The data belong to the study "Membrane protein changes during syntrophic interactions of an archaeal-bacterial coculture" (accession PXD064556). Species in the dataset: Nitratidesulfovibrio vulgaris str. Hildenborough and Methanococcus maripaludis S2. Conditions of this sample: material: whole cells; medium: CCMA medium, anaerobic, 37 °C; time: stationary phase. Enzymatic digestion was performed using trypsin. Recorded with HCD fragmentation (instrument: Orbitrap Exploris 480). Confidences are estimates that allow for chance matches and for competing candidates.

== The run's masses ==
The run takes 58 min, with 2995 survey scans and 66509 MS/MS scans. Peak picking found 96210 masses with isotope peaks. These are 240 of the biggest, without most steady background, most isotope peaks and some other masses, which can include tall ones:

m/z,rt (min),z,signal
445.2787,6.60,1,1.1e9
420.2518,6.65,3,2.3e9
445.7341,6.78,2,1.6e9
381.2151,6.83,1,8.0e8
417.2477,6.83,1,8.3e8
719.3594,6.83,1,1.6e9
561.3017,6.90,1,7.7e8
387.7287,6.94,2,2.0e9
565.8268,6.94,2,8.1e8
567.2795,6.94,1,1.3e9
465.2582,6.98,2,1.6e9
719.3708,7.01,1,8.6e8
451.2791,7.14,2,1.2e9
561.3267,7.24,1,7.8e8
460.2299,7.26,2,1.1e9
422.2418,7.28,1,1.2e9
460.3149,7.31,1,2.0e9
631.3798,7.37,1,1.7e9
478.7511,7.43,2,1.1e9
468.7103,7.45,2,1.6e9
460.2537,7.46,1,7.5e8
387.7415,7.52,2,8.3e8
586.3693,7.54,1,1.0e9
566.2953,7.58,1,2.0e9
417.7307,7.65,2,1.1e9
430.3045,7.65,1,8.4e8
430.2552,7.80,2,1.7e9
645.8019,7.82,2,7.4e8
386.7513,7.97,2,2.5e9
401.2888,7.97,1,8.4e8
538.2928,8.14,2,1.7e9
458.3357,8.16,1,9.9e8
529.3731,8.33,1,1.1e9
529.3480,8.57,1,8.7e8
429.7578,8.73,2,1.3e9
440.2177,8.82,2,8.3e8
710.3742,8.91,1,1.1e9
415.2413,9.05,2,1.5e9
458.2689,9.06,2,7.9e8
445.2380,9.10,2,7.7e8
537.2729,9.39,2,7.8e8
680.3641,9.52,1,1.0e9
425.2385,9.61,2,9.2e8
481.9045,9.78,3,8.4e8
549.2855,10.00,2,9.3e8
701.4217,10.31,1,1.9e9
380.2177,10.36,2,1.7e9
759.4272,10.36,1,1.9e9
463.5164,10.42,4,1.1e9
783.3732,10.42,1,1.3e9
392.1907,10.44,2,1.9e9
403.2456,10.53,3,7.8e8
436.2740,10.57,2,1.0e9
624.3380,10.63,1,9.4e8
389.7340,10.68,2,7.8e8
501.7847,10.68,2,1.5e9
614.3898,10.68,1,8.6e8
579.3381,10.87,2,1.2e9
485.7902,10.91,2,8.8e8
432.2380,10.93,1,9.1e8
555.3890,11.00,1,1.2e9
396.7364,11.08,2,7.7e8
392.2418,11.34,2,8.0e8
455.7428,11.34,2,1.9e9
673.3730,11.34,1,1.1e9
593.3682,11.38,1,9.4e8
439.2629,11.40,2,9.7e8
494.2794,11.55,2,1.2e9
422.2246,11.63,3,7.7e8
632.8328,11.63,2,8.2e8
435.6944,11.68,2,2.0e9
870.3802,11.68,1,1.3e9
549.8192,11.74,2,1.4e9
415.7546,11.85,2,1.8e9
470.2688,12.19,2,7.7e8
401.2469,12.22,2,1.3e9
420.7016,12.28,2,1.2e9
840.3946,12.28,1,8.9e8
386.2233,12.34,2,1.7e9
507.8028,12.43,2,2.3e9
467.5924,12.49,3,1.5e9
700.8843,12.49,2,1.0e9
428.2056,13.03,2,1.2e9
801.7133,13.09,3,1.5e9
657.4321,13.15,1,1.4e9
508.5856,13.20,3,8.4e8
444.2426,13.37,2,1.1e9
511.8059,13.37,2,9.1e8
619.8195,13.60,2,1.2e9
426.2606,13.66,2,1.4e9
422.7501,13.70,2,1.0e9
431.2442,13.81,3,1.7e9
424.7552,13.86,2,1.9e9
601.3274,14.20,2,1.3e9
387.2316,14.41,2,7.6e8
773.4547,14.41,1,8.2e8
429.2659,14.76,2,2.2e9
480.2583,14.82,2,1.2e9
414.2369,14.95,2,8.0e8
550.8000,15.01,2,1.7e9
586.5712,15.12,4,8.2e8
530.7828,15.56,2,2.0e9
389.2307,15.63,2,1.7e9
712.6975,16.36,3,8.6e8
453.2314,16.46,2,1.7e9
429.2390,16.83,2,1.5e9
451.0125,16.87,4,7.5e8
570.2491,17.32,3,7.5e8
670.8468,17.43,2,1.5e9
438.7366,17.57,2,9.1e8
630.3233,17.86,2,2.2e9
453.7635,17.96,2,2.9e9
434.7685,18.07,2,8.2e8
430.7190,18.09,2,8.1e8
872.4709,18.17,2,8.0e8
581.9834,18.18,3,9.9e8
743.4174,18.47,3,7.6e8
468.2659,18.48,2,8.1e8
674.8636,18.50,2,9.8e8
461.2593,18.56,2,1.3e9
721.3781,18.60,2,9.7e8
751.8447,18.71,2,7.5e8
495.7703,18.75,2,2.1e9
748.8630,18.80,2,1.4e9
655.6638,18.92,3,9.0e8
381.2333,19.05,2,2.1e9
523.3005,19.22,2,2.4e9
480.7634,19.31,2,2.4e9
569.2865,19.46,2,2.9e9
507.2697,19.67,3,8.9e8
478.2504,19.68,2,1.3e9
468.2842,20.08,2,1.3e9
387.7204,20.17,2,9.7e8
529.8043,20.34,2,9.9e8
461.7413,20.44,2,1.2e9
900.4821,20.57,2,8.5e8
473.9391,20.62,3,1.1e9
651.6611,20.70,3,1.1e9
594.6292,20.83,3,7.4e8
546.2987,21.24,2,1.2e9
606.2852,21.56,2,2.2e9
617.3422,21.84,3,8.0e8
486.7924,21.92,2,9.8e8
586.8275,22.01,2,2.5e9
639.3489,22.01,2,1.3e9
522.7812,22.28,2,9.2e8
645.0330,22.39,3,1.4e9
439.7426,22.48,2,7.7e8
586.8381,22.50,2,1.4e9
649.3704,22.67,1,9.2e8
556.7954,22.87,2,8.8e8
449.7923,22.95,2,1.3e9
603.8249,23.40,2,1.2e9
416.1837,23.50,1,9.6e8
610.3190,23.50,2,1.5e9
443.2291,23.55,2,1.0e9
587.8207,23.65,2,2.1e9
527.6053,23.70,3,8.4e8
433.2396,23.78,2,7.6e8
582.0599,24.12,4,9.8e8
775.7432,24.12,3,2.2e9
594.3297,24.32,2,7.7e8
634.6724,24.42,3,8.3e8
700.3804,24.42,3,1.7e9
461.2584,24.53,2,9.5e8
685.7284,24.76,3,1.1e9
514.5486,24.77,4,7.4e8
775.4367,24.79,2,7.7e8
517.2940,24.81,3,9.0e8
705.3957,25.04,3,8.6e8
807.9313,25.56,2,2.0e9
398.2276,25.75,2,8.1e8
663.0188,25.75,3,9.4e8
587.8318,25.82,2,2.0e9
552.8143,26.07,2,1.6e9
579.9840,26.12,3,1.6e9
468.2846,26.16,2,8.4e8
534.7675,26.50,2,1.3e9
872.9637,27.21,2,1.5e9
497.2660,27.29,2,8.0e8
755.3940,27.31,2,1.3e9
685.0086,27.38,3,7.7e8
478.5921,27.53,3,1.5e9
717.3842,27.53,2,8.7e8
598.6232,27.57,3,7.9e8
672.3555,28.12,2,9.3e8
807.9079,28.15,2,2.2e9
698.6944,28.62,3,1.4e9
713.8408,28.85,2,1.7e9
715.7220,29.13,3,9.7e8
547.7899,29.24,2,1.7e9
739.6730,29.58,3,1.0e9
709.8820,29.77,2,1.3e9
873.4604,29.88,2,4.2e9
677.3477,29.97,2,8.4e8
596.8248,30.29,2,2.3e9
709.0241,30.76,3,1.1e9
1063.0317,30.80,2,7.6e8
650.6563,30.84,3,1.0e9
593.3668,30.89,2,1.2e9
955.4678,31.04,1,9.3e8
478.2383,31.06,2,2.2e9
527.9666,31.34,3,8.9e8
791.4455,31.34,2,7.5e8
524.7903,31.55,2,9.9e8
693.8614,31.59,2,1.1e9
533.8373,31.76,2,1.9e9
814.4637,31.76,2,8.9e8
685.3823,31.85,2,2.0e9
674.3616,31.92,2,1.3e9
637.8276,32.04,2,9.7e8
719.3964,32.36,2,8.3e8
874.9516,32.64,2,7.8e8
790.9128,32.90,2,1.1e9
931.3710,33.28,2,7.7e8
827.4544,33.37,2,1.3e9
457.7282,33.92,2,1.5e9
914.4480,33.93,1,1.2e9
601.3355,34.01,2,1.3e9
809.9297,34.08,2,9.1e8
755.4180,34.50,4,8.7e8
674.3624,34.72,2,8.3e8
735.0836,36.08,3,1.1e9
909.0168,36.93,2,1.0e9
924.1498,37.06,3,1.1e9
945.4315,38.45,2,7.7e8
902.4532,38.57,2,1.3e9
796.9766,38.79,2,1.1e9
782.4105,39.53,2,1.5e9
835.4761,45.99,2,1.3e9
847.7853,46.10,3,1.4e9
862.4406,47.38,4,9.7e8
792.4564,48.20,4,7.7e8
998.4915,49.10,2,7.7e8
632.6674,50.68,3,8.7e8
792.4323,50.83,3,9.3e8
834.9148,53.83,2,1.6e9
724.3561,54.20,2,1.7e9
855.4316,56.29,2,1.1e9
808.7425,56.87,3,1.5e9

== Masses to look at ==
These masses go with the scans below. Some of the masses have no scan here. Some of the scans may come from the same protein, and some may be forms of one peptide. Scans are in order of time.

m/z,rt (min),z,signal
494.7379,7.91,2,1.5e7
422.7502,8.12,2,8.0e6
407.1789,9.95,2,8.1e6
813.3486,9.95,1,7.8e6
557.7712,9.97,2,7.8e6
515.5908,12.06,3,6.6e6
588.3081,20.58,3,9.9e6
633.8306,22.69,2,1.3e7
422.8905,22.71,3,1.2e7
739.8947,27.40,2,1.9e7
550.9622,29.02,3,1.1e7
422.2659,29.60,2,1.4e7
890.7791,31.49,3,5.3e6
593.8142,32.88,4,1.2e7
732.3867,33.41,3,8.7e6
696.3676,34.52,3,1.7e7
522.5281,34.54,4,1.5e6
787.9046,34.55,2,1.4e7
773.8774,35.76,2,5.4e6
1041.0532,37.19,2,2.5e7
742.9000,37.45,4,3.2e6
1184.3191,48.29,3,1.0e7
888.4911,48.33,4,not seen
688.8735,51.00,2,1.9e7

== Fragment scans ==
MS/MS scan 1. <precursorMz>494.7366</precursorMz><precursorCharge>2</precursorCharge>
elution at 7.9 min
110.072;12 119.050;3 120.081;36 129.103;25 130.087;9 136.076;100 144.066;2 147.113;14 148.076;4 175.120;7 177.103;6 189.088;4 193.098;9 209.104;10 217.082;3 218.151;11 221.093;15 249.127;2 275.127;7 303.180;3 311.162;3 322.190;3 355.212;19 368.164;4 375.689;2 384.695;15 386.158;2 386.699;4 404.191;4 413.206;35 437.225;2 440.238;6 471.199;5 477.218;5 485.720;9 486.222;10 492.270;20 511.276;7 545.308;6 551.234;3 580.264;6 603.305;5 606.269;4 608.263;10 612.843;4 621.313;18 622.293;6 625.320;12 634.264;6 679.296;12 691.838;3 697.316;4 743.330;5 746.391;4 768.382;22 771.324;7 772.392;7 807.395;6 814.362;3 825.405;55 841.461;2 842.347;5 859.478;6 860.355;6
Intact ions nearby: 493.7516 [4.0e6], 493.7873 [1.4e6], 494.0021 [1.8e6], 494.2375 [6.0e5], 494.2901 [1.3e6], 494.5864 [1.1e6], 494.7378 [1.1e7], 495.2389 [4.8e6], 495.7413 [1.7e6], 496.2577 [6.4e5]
Ions assigned:
110.072 → H immonium
120.081 → F immonium
129.103 → y1-H2O+
130.087 → y1-NH3+
136.076 → Y immonium
147.113 → y1+
193.098 → a2+
209.104 → internal HA
218.151 → y2+
221.093 → b2+
275.127 → internal HH
311.162 → y5++
355.212 → y3+
368.164 → b3+
375.689 → y6-H2O++
384.695 → y6++
413.206 → y7++
471.199 → internal GFEH
486.222 → precursor-NH3++
492.270 → y4+
603.305 → y5-H2O+
606.269 → a5+
621.313 → y5+
634.264 → b5+
743.330 → a6+
768.382 → y6+
771.324 → b6+
807.395 → y7-H2O+
825.405 → y7+
Leading candidate: YGFEHHAK
Confidence in the match: 99%

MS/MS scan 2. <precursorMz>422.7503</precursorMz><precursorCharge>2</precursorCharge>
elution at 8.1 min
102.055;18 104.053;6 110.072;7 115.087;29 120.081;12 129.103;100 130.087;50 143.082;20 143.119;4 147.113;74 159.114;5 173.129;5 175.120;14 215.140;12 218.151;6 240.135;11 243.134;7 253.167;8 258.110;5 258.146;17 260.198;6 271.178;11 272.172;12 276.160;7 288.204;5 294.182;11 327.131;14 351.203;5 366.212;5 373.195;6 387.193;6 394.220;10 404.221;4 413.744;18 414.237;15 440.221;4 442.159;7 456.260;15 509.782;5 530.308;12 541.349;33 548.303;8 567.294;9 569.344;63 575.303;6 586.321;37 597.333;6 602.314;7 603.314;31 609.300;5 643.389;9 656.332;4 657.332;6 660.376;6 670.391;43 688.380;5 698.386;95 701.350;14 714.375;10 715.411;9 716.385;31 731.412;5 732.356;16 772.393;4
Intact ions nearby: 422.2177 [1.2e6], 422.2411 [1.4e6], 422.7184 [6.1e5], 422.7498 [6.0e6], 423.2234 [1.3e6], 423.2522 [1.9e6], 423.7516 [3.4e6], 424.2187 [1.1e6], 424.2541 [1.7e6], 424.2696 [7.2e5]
Ions assigned:
102.055 → E immonium
129.103 → y1-H2O+
130.087 → y1-NH3+
147.113 → y1+
253.167 → b2-NH3+
258.146 → y2-H2O+
276.160 → y2+
366.212 → y6++
413.744 → precursor-H2O++
414.237 → precursor-NH3++
456.260 → b4+
541.349 → a5+
569.344 → b5+
575.303 → y5+
670.391 → a6+
698.386 → b6+
714.375 → y6-NH3+
731.412 → y6+
Leading candidate: LREGLEK
Confidence in the match: 98%
Another precursor seems to contribute: AADPNDIK, charge 2, m/z 422.22; its peaks: b2+ 143.082, b3+ 258.110, y2+ 260.198, y5+ 586.321, y6+ 701.350, y7+ 772.393

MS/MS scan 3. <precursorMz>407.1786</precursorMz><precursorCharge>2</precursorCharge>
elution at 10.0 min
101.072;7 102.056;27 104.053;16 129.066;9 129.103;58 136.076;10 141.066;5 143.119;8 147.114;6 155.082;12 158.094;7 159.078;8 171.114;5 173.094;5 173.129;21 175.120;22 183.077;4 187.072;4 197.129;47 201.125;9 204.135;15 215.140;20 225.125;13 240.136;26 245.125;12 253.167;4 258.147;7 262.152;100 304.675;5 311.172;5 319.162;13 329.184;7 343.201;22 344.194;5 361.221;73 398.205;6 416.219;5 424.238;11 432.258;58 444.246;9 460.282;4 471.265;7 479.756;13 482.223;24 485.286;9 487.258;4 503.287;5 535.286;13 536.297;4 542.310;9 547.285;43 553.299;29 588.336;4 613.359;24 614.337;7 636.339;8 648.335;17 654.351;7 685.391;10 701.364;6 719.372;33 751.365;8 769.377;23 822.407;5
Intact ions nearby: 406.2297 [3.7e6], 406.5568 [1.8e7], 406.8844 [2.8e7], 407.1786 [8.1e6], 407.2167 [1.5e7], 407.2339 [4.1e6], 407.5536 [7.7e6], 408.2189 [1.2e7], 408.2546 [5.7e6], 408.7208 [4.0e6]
Ions assigned:
102.056 → a1+
104.053 → M immonium
129.103 → y1-H2O+
136.076 → Y immonium
147.114 → y1+
173.094 → a2+
183.077 → b2-H2O+
204.135 → y2+
319.162 → y3+
482.223 → y4+
Leading candidate: EAMYDGK
Confidence in the match: 90%
Another precursor seems to contribute: ELEKATDAVSR, charge 3, m/z 406.88; its peaks: y1+ 175.120, y2+ 262.152, y3+ 361.221, y4+ 432.258, y5+ 547.285, y6+ 648.335, y7+ 719.372

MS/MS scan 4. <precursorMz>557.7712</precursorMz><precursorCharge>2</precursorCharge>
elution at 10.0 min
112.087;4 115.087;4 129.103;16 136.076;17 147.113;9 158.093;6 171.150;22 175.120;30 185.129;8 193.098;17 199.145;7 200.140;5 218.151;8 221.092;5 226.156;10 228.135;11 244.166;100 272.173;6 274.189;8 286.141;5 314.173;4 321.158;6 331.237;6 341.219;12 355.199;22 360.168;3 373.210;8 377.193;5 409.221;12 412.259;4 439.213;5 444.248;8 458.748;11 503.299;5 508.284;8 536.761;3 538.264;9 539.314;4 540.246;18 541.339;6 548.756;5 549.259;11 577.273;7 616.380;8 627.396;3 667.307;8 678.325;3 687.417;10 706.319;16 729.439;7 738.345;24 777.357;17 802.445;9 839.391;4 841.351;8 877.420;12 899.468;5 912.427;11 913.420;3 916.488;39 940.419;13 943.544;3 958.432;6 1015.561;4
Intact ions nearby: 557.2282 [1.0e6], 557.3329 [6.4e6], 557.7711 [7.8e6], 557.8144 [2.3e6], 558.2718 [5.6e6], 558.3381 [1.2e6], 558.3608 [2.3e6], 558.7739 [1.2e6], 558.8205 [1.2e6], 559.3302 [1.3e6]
Ions assigned:
112.087 → R-NH3 immonium
136.076 → Y immonium
158.093 → y1-NH3+
175.120 → y1+
193.098 → a2+
221.092 → b2+
321.158 → y2-NH3+
360.168 → b3-NH3+
377.193 → b3+
409.221 → y3+
439.213 → y7-NH3++
538.264 → y4+
549.259 → precursor-NH3++
577.273 → b5+
667.307 → y5+
678.325 → a6+
706.319 → b6+
738.345 → y6+
777.357 → b7+
877.420 → y7-NH3+
912.427 → a8+
940.419 → b8+
Leading candidate: GYRAEEAYR
Confidence in the match: 99%
Another precursor seems to contribute: VVNDALEAKR, charge 2, m/z 557.81; its peaks: b2+ 199.145, y5+ 616.380, y6+ 687.417, y7+ 802.445, y8+ 916.488, y9+ 1015.561

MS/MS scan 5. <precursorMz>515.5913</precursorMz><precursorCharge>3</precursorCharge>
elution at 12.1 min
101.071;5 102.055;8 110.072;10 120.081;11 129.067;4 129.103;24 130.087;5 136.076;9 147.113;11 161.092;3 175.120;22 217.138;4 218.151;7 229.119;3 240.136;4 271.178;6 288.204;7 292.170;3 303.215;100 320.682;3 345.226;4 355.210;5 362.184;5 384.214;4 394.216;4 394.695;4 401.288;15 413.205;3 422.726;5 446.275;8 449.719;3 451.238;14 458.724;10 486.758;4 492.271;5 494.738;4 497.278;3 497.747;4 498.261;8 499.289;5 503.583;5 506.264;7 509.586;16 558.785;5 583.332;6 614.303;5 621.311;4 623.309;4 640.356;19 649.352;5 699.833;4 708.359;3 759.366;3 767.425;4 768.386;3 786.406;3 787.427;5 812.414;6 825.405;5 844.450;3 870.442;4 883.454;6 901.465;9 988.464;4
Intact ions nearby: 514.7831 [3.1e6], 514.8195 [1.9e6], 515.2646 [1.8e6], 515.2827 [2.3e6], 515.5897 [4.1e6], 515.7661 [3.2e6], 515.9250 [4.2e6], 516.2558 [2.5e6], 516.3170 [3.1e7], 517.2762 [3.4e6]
Relative to scan 1, this peptide measures about 556.29 Da heavier. Recurring here: that scan's y1+, y2+, y3+, y4+, y5+, y6+, y7+ and y7++.
Ions assigned:
102.055 → a1+
110.072 → H immonium
120.081 → F immonium
129.103 → y1-H2O+
130.087 → y1-NH3+
136.076 → Y immonium
147.113 → y1+
218.151 → y2+
355.210 → y3+
413.205 → y7++
492.271 → y4+
494.738 → y8++
509.586 → precursor-H2O+++
558.785 → y9++
614.303 → y10-H2O++
621.311 → y5+
623.309 → y10++
699.833 → b12++
708.359 → y12++
759.366 → b7-H2O+
768.386 → y6+
825.405 → y7+
988.464 → y8+
Leading candidate: EGLEKYGFEHHAK
Confidence in the match: 99%

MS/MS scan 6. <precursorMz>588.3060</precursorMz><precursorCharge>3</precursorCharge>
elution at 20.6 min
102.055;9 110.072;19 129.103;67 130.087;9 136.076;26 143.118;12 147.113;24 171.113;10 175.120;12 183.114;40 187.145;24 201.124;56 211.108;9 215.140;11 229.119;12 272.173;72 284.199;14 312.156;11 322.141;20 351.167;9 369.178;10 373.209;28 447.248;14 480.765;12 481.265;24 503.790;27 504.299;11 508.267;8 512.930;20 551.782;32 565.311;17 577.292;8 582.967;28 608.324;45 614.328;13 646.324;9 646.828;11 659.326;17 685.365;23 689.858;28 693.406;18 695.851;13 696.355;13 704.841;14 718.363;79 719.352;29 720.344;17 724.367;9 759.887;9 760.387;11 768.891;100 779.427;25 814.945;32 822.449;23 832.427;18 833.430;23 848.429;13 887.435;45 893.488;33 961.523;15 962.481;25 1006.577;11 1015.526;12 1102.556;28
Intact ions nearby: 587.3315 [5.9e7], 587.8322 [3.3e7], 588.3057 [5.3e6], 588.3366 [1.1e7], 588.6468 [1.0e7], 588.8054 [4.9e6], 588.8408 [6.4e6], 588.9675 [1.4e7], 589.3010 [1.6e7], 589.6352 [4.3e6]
Ions assigned:
102.055 → E immonium
129.103 → y1-H2O+
130.087 → y1-NH3+
136.076 → Y immonium
147.113 → y1+
373.209 → y3+
508.267 → b9++
608.324 → y10-NH3++
646.324 → b11++
646.828 → b11++ 13C
659.326 → b6+
695.851 → b12++
696.355 → b12++ 13C
887.435 → b8+
1015.526 → b9+
Leading candidate: RYPGGQLDKFEVPEK
Confidence in the match: 90%

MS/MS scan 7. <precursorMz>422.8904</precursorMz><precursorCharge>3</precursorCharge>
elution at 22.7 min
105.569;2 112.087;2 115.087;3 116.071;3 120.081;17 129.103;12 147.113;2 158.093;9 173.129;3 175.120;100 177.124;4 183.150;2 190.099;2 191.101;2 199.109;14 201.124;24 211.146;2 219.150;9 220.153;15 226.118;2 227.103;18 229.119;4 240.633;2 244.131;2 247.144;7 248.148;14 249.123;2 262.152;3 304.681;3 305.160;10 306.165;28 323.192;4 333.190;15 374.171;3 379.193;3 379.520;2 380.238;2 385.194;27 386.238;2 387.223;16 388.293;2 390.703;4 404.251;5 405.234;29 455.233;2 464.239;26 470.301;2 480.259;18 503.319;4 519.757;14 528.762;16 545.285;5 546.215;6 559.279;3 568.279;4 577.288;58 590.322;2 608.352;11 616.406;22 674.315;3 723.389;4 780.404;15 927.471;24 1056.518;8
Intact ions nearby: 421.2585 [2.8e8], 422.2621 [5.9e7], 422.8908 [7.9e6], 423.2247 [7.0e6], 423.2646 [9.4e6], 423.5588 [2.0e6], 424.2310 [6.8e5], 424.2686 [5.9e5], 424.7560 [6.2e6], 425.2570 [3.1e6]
Ions assigned:
112.087 → R-NH3 immonium
120.081 → F immonium
158.093 → y1-NH3+
175.120 → y1+
183.150 → a2+
199.109 → internal PE-CO
211.146 → b2+
227.103 → internal PE
240.633 → y4++
244.131 → internal DK
262.152 → y2+
304.681 → y5++
333.190 → y3+
374.171 → internal PEF
385.194 → y10+++
390.703 → y7++
455.233 → y8-H2O++
464.239 → y8++
480.259 → y4+
519.757 → y9-H2O++
528.762 → y9++
568.279 → y10-H2O++
577.288 → y10++
608.352 → y5+
674.315 → internal PEFGDK
723.389 → y6+
780.404 → y7+
927.471 → y8+
1056.518 → y9+
Leading candidate: IPEFGDKFASR
Confidence in the match: 99%

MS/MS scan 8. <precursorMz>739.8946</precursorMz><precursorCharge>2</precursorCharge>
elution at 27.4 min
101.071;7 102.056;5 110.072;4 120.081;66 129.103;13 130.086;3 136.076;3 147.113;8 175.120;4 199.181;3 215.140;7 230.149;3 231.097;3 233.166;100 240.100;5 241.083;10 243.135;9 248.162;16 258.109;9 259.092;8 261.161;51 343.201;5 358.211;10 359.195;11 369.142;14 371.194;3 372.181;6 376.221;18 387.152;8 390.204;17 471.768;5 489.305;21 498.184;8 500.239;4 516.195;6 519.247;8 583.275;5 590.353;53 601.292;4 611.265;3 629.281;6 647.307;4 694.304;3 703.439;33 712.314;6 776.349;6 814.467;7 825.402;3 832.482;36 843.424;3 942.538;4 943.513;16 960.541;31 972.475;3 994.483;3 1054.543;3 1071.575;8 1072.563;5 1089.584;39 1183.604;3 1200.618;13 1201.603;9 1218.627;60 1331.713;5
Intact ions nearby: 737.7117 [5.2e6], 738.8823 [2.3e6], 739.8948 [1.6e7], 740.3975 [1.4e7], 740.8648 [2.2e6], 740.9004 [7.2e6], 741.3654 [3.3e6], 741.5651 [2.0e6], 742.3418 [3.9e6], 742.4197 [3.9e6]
Ions assigned:
101.071 → Q immonium
102.056 → E immonium
120.081 → F immonium
129.103 → y1-H2O+
130.086 → y1-NH3+
147.113 → y1+
215.140 → internal IT
230.149 → y2-H2O+
231.097 → internal EE-CO
233.166 → a2+
240.100 → internal EQ-H2O
241.083 → internal EE-H2O
243.135 → internal LE
248.162 → y2+
258.109 → internal EQ
259.092 → internal EE
261.161 → b2+
343.201 → internal TLQ
358.211 → y3-H2O+
359.195 → y3-NH3+
369.142 → internal EEQ-H2O
371.194 → internal QEI
372.181 → internal LEE
376.221 → y3+
387.152 → internal EEQ
390.204 → b3+
471.768 → y8-H2O++
489.305 → y4+
500.239 → internal LEEQ
516.195 → internal EEQE
519.247 → b4+
590.353 → y5+
647.307 → b5+
703.439 → y6+
776.349 → b6+
814.467 → y7-H2O+
832.482 → y7+
942.538 → y8-H2O+
943.513 → y8-NH3+
960.541 → y8+
972.475 → b8-H2O+
1071.575 → y9-H2O+
1072.563 → y9-NH3+
1089.584 → y9+
1200.618 → y10-H2O+
1201.603 → y10-NH3+
1218.627 → y10+
1331.713 → y11+
Leading candidate: FLEEQEITLQTK
Confidence in the match: 99%

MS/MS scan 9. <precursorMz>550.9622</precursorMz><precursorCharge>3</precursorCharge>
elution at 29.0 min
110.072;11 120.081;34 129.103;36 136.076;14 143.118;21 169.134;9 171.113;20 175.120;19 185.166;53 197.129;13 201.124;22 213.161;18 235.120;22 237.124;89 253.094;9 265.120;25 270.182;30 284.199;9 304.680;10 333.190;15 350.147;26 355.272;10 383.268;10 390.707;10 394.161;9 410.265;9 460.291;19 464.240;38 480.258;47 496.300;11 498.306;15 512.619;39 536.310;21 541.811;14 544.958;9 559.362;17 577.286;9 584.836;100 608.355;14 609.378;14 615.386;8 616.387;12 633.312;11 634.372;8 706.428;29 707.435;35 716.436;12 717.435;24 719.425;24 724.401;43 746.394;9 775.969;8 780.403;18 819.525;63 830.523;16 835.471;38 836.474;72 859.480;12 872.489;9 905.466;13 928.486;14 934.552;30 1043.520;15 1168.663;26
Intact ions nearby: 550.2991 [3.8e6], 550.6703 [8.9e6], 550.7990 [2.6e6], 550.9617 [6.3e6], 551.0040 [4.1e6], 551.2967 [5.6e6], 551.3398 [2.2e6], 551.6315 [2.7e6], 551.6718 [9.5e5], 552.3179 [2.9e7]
Against scan 7, the neutral mass is about 384.22 Da heavier. Shared peaks include that scan's y3+, y4+, y5+, y5++, y7+, y7++, y8++ and y10++.
Ions assigned:
120.081 → F immonium
175.120 → y1+
201.124 → a2+
304.680 → y5++
333.190 → y3+
390.707 → y7++
464.240 → y8++
480.258 → y4+
498.306 → b4+
512.619 → y13+++
544.958 → precursor-H2O+++
577.286 → y10++
608.355 → y5+
724.401 → b6+
780.403 → y7+
928.486 → b8+
1043.520 → b9+
Leading candidate: DLRIPEFGDKFASR
Confidence in the match: 99%
Another precursor seems to contribute: VLGLVPHDPLLHAIR, charge 3, m/z 550.67; its peaks: b2+ 213.161, b3+ 270.182, b4+ 383.268, y4+ 496.300, y7+ 819.525, y8+ 934.552, y10+ 1168.663

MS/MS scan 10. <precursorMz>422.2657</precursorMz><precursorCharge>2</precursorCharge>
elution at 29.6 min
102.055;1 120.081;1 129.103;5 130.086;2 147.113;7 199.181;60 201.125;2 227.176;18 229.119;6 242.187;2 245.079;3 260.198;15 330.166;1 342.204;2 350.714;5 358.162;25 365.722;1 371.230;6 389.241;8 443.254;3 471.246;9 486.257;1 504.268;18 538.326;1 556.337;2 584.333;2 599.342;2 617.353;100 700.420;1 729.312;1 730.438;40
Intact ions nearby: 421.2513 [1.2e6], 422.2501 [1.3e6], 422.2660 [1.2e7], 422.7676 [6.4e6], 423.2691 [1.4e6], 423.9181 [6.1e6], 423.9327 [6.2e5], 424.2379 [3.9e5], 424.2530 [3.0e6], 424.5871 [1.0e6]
Ions assigned:
102.055 → E immonium
129.103 → y1-H2O+
130.086 → y1-NH3+
147.113 → y1+
199.181 → a2+
201.125 → internal LD-CO
227.176 → b2+
229.119 → internal LD
242.187 → y2-H2O+
245.079 → internal DE
260.198 → y2+
342.204 → internal LLD
358.162 → internal LDE
365.722 → y6++
371.230 → y3-H2O+
389.241 → y3+
471.246 → internal LLDE
486.257 → y4-H2O+
504.268 → y4+
556.337 → a5+
584.333 → b5+
599.342 → y5-H2O+
617.353 → y5+
730.438 → y6+
Leading candidate: LLLDELK
Confidence in the match: 90%
Other candidates: LLIDELK 5%
The sequence fits with Ile and with Leu.

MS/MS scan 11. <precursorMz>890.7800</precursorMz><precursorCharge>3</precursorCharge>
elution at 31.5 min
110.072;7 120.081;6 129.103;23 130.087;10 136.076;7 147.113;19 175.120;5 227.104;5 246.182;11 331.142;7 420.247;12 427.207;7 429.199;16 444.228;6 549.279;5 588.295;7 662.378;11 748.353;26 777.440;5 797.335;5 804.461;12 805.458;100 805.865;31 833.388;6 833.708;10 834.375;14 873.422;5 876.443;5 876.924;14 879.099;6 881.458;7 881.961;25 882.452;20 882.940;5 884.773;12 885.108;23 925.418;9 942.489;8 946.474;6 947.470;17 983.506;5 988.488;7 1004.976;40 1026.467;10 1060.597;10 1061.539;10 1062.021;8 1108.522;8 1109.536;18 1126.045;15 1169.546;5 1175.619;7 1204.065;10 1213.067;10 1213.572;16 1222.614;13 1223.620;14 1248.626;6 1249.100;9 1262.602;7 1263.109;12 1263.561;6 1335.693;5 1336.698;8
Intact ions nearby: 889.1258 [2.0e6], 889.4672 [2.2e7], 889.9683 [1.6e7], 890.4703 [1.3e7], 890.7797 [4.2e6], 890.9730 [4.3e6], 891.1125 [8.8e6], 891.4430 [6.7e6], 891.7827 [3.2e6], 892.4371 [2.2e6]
Ions assigned:
129.103 → y1-H2O+
130.087 → y1-NH3+
136.076 → Y immonium
147.113 → y1+
246.182 → y2+
420.247 → y4+
549.279 → y5+
662.378 → y6+
748.353 → b13++
805.865 → b14++
834.375 → b15++
884.773 → precursor-H2O+++
885.108 → precursor-NH3+++
947.470 → b17++
1004.976 → b18++
1060.597 → y10+
1126.045 → b20++
1169.546 → b21++
1175.619 → y11+
1204.065 → b22-H2O++
1213.067 → b22++
1213.572 → b22++ 13C
1262.602 → b23++
1263.109 → b23++ 13C
Leading candidate: GYRAEEAYRNLGDDGLIDLESSVK
Confidence in the match: 90%

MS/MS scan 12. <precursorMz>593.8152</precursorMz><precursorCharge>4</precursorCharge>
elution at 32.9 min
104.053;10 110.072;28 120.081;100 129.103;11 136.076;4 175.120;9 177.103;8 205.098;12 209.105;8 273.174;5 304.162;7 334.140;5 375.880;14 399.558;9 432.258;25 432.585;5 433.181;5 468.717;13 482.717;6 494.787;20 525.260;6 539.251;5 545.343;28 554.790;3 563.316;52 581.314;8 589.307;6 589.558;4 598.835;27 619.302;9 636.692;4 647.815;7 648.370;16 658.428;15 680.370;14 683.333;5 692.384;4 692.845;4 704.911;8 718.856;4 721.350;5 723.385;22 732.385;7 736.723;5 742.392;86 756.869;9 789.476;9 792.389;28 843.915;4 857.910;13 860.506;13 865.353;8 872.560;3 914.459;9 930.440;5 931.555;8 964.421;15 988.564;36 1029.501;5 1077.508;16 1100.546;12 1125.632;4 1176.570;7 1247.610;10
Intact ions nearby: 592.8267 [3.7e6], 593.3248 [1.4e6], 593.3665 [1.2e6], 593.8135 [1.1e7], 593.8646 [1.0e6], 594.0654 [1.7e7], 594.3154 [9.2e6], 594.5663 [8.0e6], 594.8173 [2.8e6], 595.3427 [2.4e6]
Ions assigned:
104.053 → M immonium
110.072 → H immonium
120.081 → F immonium
175.120 → y1+
177.103 → a2+
205.098 → b2+
209.105 → internal AH
273.174 → y4++
304.162 → y2+
334.140 → b3+
375.880 → y10+++
399.558 → y11+++
432.258 → y3+
432.585 → y12+++
433.181 → b7++
482.717 → b8++
494.787 → y9++
545.343 → y4+
563.316 → y10++
589.307 → precursor-H2O++++
589.558 → precursor-NH3++++
598.835 → y11++
636.692 → y17+++
648.370 → y12++
658.428 → y5+
680.370 → y18+++
692.845 → b12++
704.911 → y13++
721.350 → b13++
723.385 → y19+++
742.392 → y20+++
756.869 → b14++
789.476 → y6+
792.389 → b15++
857.910 → b16++
860.506 → y7+
865.353 → b7+
914.459 → b17++
964.421 → b8+
988.564 → y9+
1077.508 → b9+
1125.632 → y10+
1176.570 → b10+
1247.610 → b11+
Leading candidate: FGEMERDVLVAHGAAMLLKER
Confidence in the match: 99%

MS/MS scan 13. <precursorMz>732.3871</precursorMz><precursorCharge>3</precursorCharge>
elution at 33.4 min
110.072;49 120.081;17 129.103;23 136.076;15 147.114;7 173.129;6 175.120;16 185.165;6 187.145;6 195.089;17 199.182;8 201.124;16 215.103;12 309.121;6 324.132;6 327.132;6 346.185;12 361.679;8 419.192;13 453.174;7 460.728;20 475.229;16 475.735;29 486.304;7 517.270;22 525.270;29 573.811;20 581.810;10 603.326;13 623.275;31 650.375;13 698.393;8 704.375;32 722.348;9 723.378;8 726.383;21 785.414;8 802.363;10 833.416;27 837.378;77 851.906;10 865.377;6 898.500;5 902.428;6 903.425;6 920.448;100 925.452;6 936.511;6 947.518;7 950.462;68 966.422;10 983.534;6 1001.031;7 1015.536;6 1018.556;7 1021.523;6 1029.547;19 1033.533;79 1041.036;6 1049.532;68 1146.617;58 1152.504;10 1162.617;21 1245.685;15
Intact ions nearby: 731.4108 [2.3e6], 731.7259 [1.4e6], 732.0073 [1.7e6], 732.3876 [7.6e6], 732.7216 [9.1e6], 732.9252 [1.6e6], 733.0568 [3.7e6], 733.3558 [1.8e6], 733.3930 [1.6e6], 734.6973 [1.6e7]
Ions assigned:
110.072 → H immonium
173.129 → internal LS-CO
175.120 → y1+
195.089 → b2+
201.124 → internal LS
215.103 → internal VD
324.132 → b3+
346.185 → y3+
361.679 → b7++
419.192 → b8++
453.174 → b4+
460.728 → y8++
475.229 → y4+
475.735 → b9++
517.270 → y9++
525.270 → b10++
573.811 → y10++
581.810 → b11++
603.326 → y5+
704.375 → y6+
722.348 → b7+
726.383 → precursor-H2O+++
833.416 → y7+
837.378 → b8+
903.425 → y8-NH3+
920.448 → y8+
936.511 → y17++
950.462 → b9+
1001.031 → y18++
1029.547 → y19++
1033.533 → y9+
1049.532 → b10+
1146.617 → y10+
1162.617 → b11+
1245.685 → y11+
Leading candidate: HGEEGIVDLVILSETKEGNR
Confidence in the match: 99%

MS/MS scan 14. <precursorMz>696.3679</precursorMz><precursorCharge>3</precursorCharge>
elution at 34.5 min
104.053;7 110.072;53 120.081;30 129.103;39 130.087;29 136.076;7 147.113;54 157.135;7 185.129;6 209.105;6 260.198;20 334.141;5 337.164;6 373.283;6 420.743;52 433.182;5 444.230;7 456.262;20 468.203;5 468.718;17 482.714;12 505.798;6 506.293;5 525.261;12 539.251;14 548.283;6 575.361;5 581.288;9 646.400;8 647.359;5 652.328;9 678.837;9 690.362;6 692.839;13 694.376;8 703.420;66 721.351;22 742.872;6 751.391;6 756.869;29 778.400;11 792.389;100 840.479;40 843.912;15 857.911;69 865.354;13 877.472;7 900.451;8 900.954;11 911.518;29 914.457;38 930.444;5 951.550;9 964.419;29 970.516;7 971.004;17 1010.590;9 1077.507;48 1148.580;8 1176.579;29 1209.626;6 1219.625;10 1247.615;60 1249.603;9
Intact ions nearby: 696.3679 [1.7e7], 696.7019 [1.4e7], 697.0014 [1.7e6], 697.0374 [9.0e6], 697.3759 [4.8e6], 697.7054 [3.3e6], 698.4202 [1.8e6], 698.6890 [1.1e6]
Compared with scan 12, this peptide measures about 285.15 Da lighter. Shared peaks include that scan's b10+, b11+, b12++, b13++, b14++, b15++, b16++ and b17++. Moved by the same mass: scan 12's y3+ to 147.113 (y1+ here), y4+ to 260.198 (y2+ here), y5+ to 373.283 (y3+ here), y7+ to 575.361 (y5+ here), y9+ to 703.420 (y7+ here).
Ions assigned:
104.053 → M immonium
110.072 → H immonium
120.081 → F immonium
129.103 → y1-H2O+
130.087 → y1-NH3+
147.113 → y1+
209.105 → internal AH
260.198 → y2+
334.141 → b3+
337.164 → internal AHGA
373.283 → y3+
420.743 → y8++
433.182 → b7++
456.262 → y9++
482.714 → b8++
505.798 → y10++
575.361 → y5+
646.400 → y6+
690.362 → precursor-H2O+++
692.839 → b12++
703.420 → y7+
721.351 → b13++
756.869 → b14++
792.389 → b15++
840.479 → y8+
857.911 → b16++
865.354 → b7+
877.472 → y16++
911.518 → y9+
914.457 → b17++
964.419 → b8+
970.516 → y18++
971.004 → b18++
1010.590 → y10+
1077.507 → b9+
1148.580 → a10+
1176.579 → b10+
1219.625 → a11+
1247.615 → b11+
Leading candidate: FGEMERDVLVAHGAAMLLK
Confidence in the match: 99%

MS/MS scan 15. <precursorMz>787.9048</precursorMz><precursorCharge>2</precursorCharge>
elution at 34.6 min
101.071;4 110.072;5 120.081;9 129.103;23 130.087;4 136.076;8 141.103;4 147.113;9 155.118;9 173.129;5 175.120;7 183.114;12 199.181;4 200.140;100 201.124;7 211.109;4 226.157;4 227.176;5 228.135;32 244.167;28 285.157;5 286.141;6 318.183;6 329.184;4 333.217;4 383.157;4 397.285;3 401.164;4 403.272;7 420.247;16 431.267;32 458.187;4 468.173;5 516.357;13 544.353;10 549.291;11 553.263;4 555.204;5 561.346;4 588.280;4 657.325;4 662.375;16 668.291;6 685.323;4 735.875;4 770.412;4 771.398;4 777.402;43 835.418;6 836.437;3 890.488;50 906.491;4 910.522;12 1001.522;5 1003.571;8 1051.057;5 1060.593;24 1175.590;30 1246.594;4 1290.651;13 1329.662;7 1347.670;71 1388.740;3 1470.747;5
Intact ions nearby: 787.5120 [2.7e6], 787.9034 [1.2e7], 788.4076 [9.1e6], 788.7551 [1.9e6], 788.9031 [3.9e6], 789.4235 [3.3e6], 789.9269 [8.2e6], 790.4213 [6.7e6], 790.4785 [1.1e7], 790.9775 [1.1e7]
Against scan 11, the neutral mass is about 1095.52 Da lighter. Shared peaks include scan 11's y1+, y4+, y5+, y6+ and y10+.
Ions assigned:
129.103 → y1-H2O+
130.087 → y1-NH3+
147.113 → y1+
199.181 → internal LI-CO
200.140 → a2+
211.109 → b2-NH3+
227.176 → internal LI
228.135 → b2+
285.157 → b3+
286.141 → internal LGD
333.217 → y3+
383.157 → b4-NH3+
420.247 → y4+
549.291 → y5+
555.204 → b6-NH3+
657.325 → a7+
662.375 → y6+
668.291 → b7-NH3+
685.323 → b7+
777.402 → y7+
890.488 → y8+
1003.571 → y9+
1060.593 → y10+
1290.651 → y12+
1329.662 → y13-H2O+
1347.670 → y13+
Leading candidate: NLGDDGLIDLESSVK
Confidence in the match: 99%

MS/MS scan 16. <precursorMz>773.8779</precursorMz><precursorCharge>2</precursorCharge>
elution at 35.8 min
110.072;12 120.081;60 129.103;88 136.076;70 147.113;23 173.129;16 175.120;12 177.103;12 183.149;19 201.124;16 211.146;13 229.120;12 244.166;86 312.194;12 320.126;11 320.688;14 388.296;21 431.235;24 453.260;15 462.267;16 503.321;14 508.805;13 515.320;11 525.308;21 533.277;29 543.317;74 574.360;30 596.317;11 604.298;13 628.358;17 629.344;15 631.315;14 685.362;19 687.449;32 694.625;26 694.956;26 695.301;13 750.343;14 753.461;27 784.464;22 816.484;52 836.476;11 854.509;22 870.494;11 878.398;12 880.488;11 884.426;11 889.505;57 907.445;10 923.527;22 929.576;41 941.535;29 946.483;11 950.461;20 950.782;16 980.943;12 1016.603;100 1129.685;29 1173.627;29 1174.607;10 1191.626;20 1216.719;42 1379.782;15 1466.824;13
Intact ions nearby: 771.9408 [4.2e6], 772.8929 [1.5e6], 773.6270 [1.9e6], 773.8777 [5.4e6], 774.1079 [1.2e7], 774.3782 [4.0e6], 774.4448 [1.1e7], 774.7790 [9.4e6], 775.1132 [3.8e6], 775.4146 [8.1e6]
Ions assigned: nothing assigned
Leading candidate: unknown
Part of the spectrum fits: KVESVPLTSYSISLEIADKLK, charge 3, m/z 774.11; its peaks: y1+ 147.113, y4+ 503.321, b5+ 543.317, y5+ 574.360, y7+ 816.484, b9+ 941.535, y9+ 1016.603, y10+ 1129.685, b11+ 1191.626, y11+ 1216.719, y12+ 1379.782

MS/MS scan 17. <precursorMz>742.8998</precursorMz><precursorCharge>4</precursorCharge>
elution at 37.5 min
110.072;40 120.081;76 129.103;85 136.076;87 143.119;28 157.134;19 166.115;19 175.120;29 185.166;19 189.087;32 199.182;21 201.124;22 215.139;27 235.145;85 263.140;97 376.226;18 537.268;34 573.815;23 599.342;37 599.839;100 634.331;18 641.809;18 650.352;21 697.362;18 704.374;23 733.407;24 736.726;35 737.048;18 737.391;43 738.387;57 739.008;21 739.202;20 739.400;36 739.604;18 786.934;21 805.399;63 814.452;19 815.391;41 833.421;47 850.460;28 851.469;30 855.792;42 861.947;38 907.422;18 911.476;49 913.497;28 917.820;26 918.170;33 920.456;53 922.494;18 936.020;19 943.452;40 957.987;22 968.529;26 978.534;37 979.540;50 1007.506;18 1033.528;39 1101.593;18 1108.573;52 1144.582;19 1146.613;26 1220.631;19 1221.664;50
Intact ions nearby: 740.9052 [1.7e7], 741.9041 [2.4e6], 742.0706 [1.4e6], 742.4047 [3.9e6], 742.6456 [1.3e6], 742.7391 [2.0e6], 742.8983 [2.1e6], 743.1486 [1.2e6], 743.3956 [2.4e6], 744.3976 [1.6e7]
Ions assigned:
110.072 → H immonium
175.120 → y1+
189.087 → a2+
537.268 → b15+++
573.815 → y10++
641.809 → b12++
704.374 → y6+
737.391 → y13++
738.387 → precursor-NH3++++
786.934 → y14++
805.399 → b15++
815.391 → y7-H2O+
833.421 → y7+
855.792 → y23+++
861.947 → b16++
911.476 → b17++
917.820 → y25+++
920.456 → y8+
1033.528 → y9+
1146.613 → y10+
Leading candidate: DTSVTIRHGEEGIVDLVILSETKEGNR at M+1
Confidence in the match: 99%

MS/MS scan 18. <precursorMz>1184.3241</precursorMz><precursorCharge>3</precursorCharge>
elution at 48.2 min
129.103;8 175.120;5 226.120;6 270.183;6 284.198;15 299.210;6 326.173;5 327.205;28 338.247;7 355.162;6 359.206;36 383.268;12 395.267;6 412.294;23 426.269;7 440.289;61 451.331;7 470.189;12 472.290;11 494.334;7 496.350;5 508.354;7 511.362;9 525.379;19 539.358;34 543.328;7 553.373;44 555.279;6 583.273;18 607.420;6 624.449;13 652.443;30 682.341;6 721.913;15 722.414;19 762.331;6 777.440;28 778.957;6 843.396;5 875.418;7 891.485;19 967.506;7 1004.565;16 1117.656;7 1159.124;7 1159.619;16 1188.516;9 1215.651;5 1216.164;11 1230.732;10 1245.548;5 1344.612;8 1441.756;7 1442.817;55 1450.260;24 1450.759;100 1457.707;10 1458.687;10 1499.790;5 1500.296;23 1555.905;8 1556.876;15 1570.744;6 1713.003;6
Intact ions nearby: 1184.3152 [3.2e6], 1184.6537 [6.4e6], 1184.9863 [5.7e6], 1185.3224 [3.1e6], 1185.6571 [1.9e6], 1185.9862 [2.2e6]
Ions assigned:
129.103 → a2+
175.120 → y1+
226.120 → internal PQ
270.183 → b3+
284.198 → internal IGL
299.210 → a4+
326.173 → internal DLP
327.205 → b4+
355.162 → internal PQE
359.206 → y3+
383.268 → internal VIGL
412.294 → a5+
440.289 → b5+
470.189 → internal PQED
472.290 → y4+
525.379 → a6+
543.328 → y5+
553.373 → b6+
583.273 → internal PQEDL
624.449 → a7+
652.443 → b7+
721.913 → y13++
722.414 → y13++ 13C
777.440 → y7+
891.485 → y8+
1004.565 → y9+
1117.656 → y10+
1159.124 → y21++
1159.619 → y21++ 13C
1215.651 → y22++
1230.732 → y11+
1442.817 → y13+
1450.260 → y26++
1499.790 → y27++
1555.905 → y14+
Leading candidate: GVIGLIVPQEDLPYTEDGVIPDLIINPHAIPSR
Confidence in the match: 99%

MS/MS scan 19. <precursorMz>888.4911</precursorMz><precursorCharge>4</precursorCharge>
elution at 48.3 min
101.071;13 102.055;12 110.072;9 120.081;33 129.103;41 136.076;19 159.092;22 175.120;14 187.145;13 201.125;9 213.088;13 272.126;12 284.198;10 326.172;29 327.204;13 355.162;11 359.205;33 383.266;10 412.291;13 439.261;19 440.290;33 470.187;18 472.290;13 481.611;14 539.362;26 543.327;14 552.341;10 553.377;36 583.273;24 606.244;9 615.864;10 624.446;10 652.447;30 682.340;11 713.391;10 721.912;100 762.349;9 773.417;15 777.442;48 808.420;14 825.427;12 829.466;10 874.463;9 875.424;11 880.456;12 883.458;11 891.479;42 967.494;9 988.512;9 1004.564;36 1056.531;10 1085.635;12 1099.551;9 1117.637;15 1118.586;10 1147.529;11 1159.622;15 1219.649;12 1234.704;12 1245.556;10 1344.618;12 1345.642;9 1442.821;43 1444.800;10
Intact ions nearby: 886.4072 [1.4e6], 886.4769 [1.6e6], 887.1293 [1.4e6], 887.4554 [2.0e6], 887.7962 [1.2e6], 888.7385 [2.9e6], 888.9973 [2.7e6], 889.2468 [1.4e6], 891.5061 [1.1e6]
The same neutral mass as scan 18, at another charge and at about the same time. The peaks in common include scan 18's y4+, y5+, y7+, y8+, y9+, y10+, y13+ and y13++.
Ions assigned:
101.071 → Q immonium
102.055 → E immonium
110.072 → H immonium
129.103 → a2+
136.076 → Y immonium
175.120 → y1+
213.088 → internal PD
272.126 → internal DGV
284.198 → internal IGL
326.172 → internal DLP
327.204 → b4+
355.162 → internal PQE
359.205 → y3+
383.266 → internal VIGL
412.291 → a5+
440.290 → b5+
470.187 → internal PQED
472.290 → y4+
481.611 → y13+++
543.327 → y5+
552.341 → internal PDLII
553.377 → b6+
583.273 → internal PQEDL
606.244 → internal PYTED
615.864 → y11++
624.446 → a7+
652.447 → b7+
713.391 → y13-NH3++
721.912 → y13++
777.442 → y7+
874.463 → y8-NH3+
891.479 → y8+
1004.564 → y9+
1117.637 → y10+
1234.704 → b12+
1442.821 → y13+
Leading candidate: GVIGLIVPQEDLPYTEDGVIPDLIINPHAIPSR
Confidence in the match: 90%

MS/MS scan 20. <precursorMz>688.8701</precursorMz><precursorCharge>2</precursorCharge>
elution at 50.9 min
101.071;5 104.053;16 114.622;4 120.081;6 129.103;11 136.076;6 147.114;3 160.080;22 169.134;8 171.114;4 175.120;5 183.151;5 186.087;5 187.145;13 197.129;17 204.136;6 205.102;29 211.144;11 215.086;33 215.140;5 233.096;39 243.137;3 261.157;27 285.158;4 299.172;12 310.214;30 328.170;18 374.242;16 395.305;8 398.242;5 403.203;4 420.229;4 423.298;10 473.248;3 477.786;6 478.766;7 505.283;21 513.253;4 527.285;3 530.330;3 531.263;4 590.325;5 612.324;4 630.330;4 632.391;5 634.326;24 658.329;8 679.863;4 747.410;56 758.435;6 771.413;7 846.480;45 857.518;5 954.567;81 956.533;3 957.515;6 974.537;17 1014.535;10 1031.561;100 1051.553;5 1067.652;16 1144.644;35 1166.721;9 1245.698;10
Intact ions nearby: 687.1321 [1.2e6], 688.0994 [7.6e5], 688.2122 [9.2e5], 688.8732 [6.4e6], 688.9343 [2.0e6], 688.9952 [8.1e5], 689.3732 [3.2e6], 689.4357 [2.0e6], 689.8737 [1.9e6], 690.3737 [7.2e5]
Ions assigned:
101.071 → Q immonium
104.053 → M immonium
129.103 → y1-H2O+
147.114 → y1+
171.114 → internal IG
186.087 → internal GQ
187.145 → internal TI-CO
197.129 → internal TI-H2O
204.136 → y2+
205.102 → a2+
215.086 → b2-H2O+
215.140 → internal TI
233.096 → b2+
243.137 → internal LE
261.157 → y3+
285.158 → internal GQV
299.172 → internal IGQ
328.170 → b3-H2O+
374.242 → y4+
398.242 → internal IGQV
403.203 → b4+
473.248 → internal VLEM
478.766 → y9-H2O++
505.283 → y5+
513.253 → b5-H2O+
531.263 → b5+
612.324 → b6-H2O+
630.330 → b6+
634.326 → y6+
679.863 → precursor-H2O++
747.410 → y7+
846.480 → y8+
956.533 → y9-H2O+
957.515 → y9-NH3+
974.537 → y9+
1014.535 → y10-NH3+
1031.561 → y10+
1144.644 → y11+
1245.698 → y12+
Leading candidate: MTIGQVLEMIGGK
Confidence in the match: 99%
Another precursor seems to contribute: LPVLPVLDLIER, charge 2, m/z 688.93; its peaks: y1+ 175.120, b2+ 211.144, b3+ 310.214, b4+ 423.298, y4+ 530.330, y7+ 857.518, y8+ 954.567, y9+ 1067.652, y10+ 1166.721

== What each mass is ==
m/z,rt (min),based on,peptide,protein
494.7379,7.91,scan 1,YGFEHHAK,rpoB1
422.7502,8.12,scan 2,LREGLEK,rpoB1
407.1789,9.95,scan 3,EAMYDGK,rpoB1
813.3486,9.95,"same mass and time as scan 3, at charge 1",EAMYDGK,rpoB1
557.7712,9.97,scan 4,GYRAEEAYR,rpoB1
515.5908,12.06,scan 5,EGLEKYGFEHHAK,rpoB1
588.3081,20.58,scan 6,RYPGGQLDKFEVPEK,rpoB1
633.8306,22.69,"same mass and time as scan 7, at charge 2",IPEFGDKFASR,rpoB1
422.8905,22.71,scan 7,IPEFGDKFASR,rpoB1
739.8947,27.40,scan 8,FLEEQEITLQTK,rpoB1
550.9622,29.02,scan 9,DLRIPEFGDKFASR,rpoB1
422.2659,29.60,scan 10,LLLDELK,rpoB1
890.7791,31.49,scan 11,GYRAEEAYRNLGDDGLIDLESSVK,rpoB1
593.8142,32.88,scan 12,FGEMERDVLVAHGAAMLLKER,rpoB1
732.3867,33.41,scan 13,HGEEGIVDLVILSETKEGNR,rpoB1
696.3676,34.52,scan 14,FGEMERDVLVAHGAAMLLK,rpoB1
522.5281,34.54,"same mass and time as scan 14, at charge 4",FGEMERDVLVAHGAAMLLK,rpoB1
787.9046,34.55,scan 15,NLGDDGLIDLESSVK,rpoB1
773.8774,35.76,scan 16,not assigned,-
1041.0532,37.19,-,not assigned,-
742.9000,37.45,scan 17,DTSVTIRHGEEGIVDLVILSETKEGNR at M+1,rpoB1
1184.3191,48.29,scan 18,GVIGLIVPQEDLPYTEDGVIPDLIINPHAIPSR,rpoB1
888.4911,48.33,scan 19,GVIGLIVPQEDLPYTEDGVIPDLIINPHAIPSR,rpoB1
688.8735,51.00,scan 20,MTIGQVLEMIGGK,rpoB1

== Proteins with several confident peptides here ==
- Scans 1, 2, 3, 4, 5, 6, 7, 8, 9, 10, 11, 12, 13, 14, 15, 17, 18, 19 and 20: 18 peptides of DNA-directed RNA polymerase subunit beta (rpoB1, Q6LXI9, Methanococcus maripaludis). These scans cover residues 249-263, 267-290, 304-315, 320-346, 354-367, 372-417, 439-460, 514-534 and 591-597 of its 611 residues.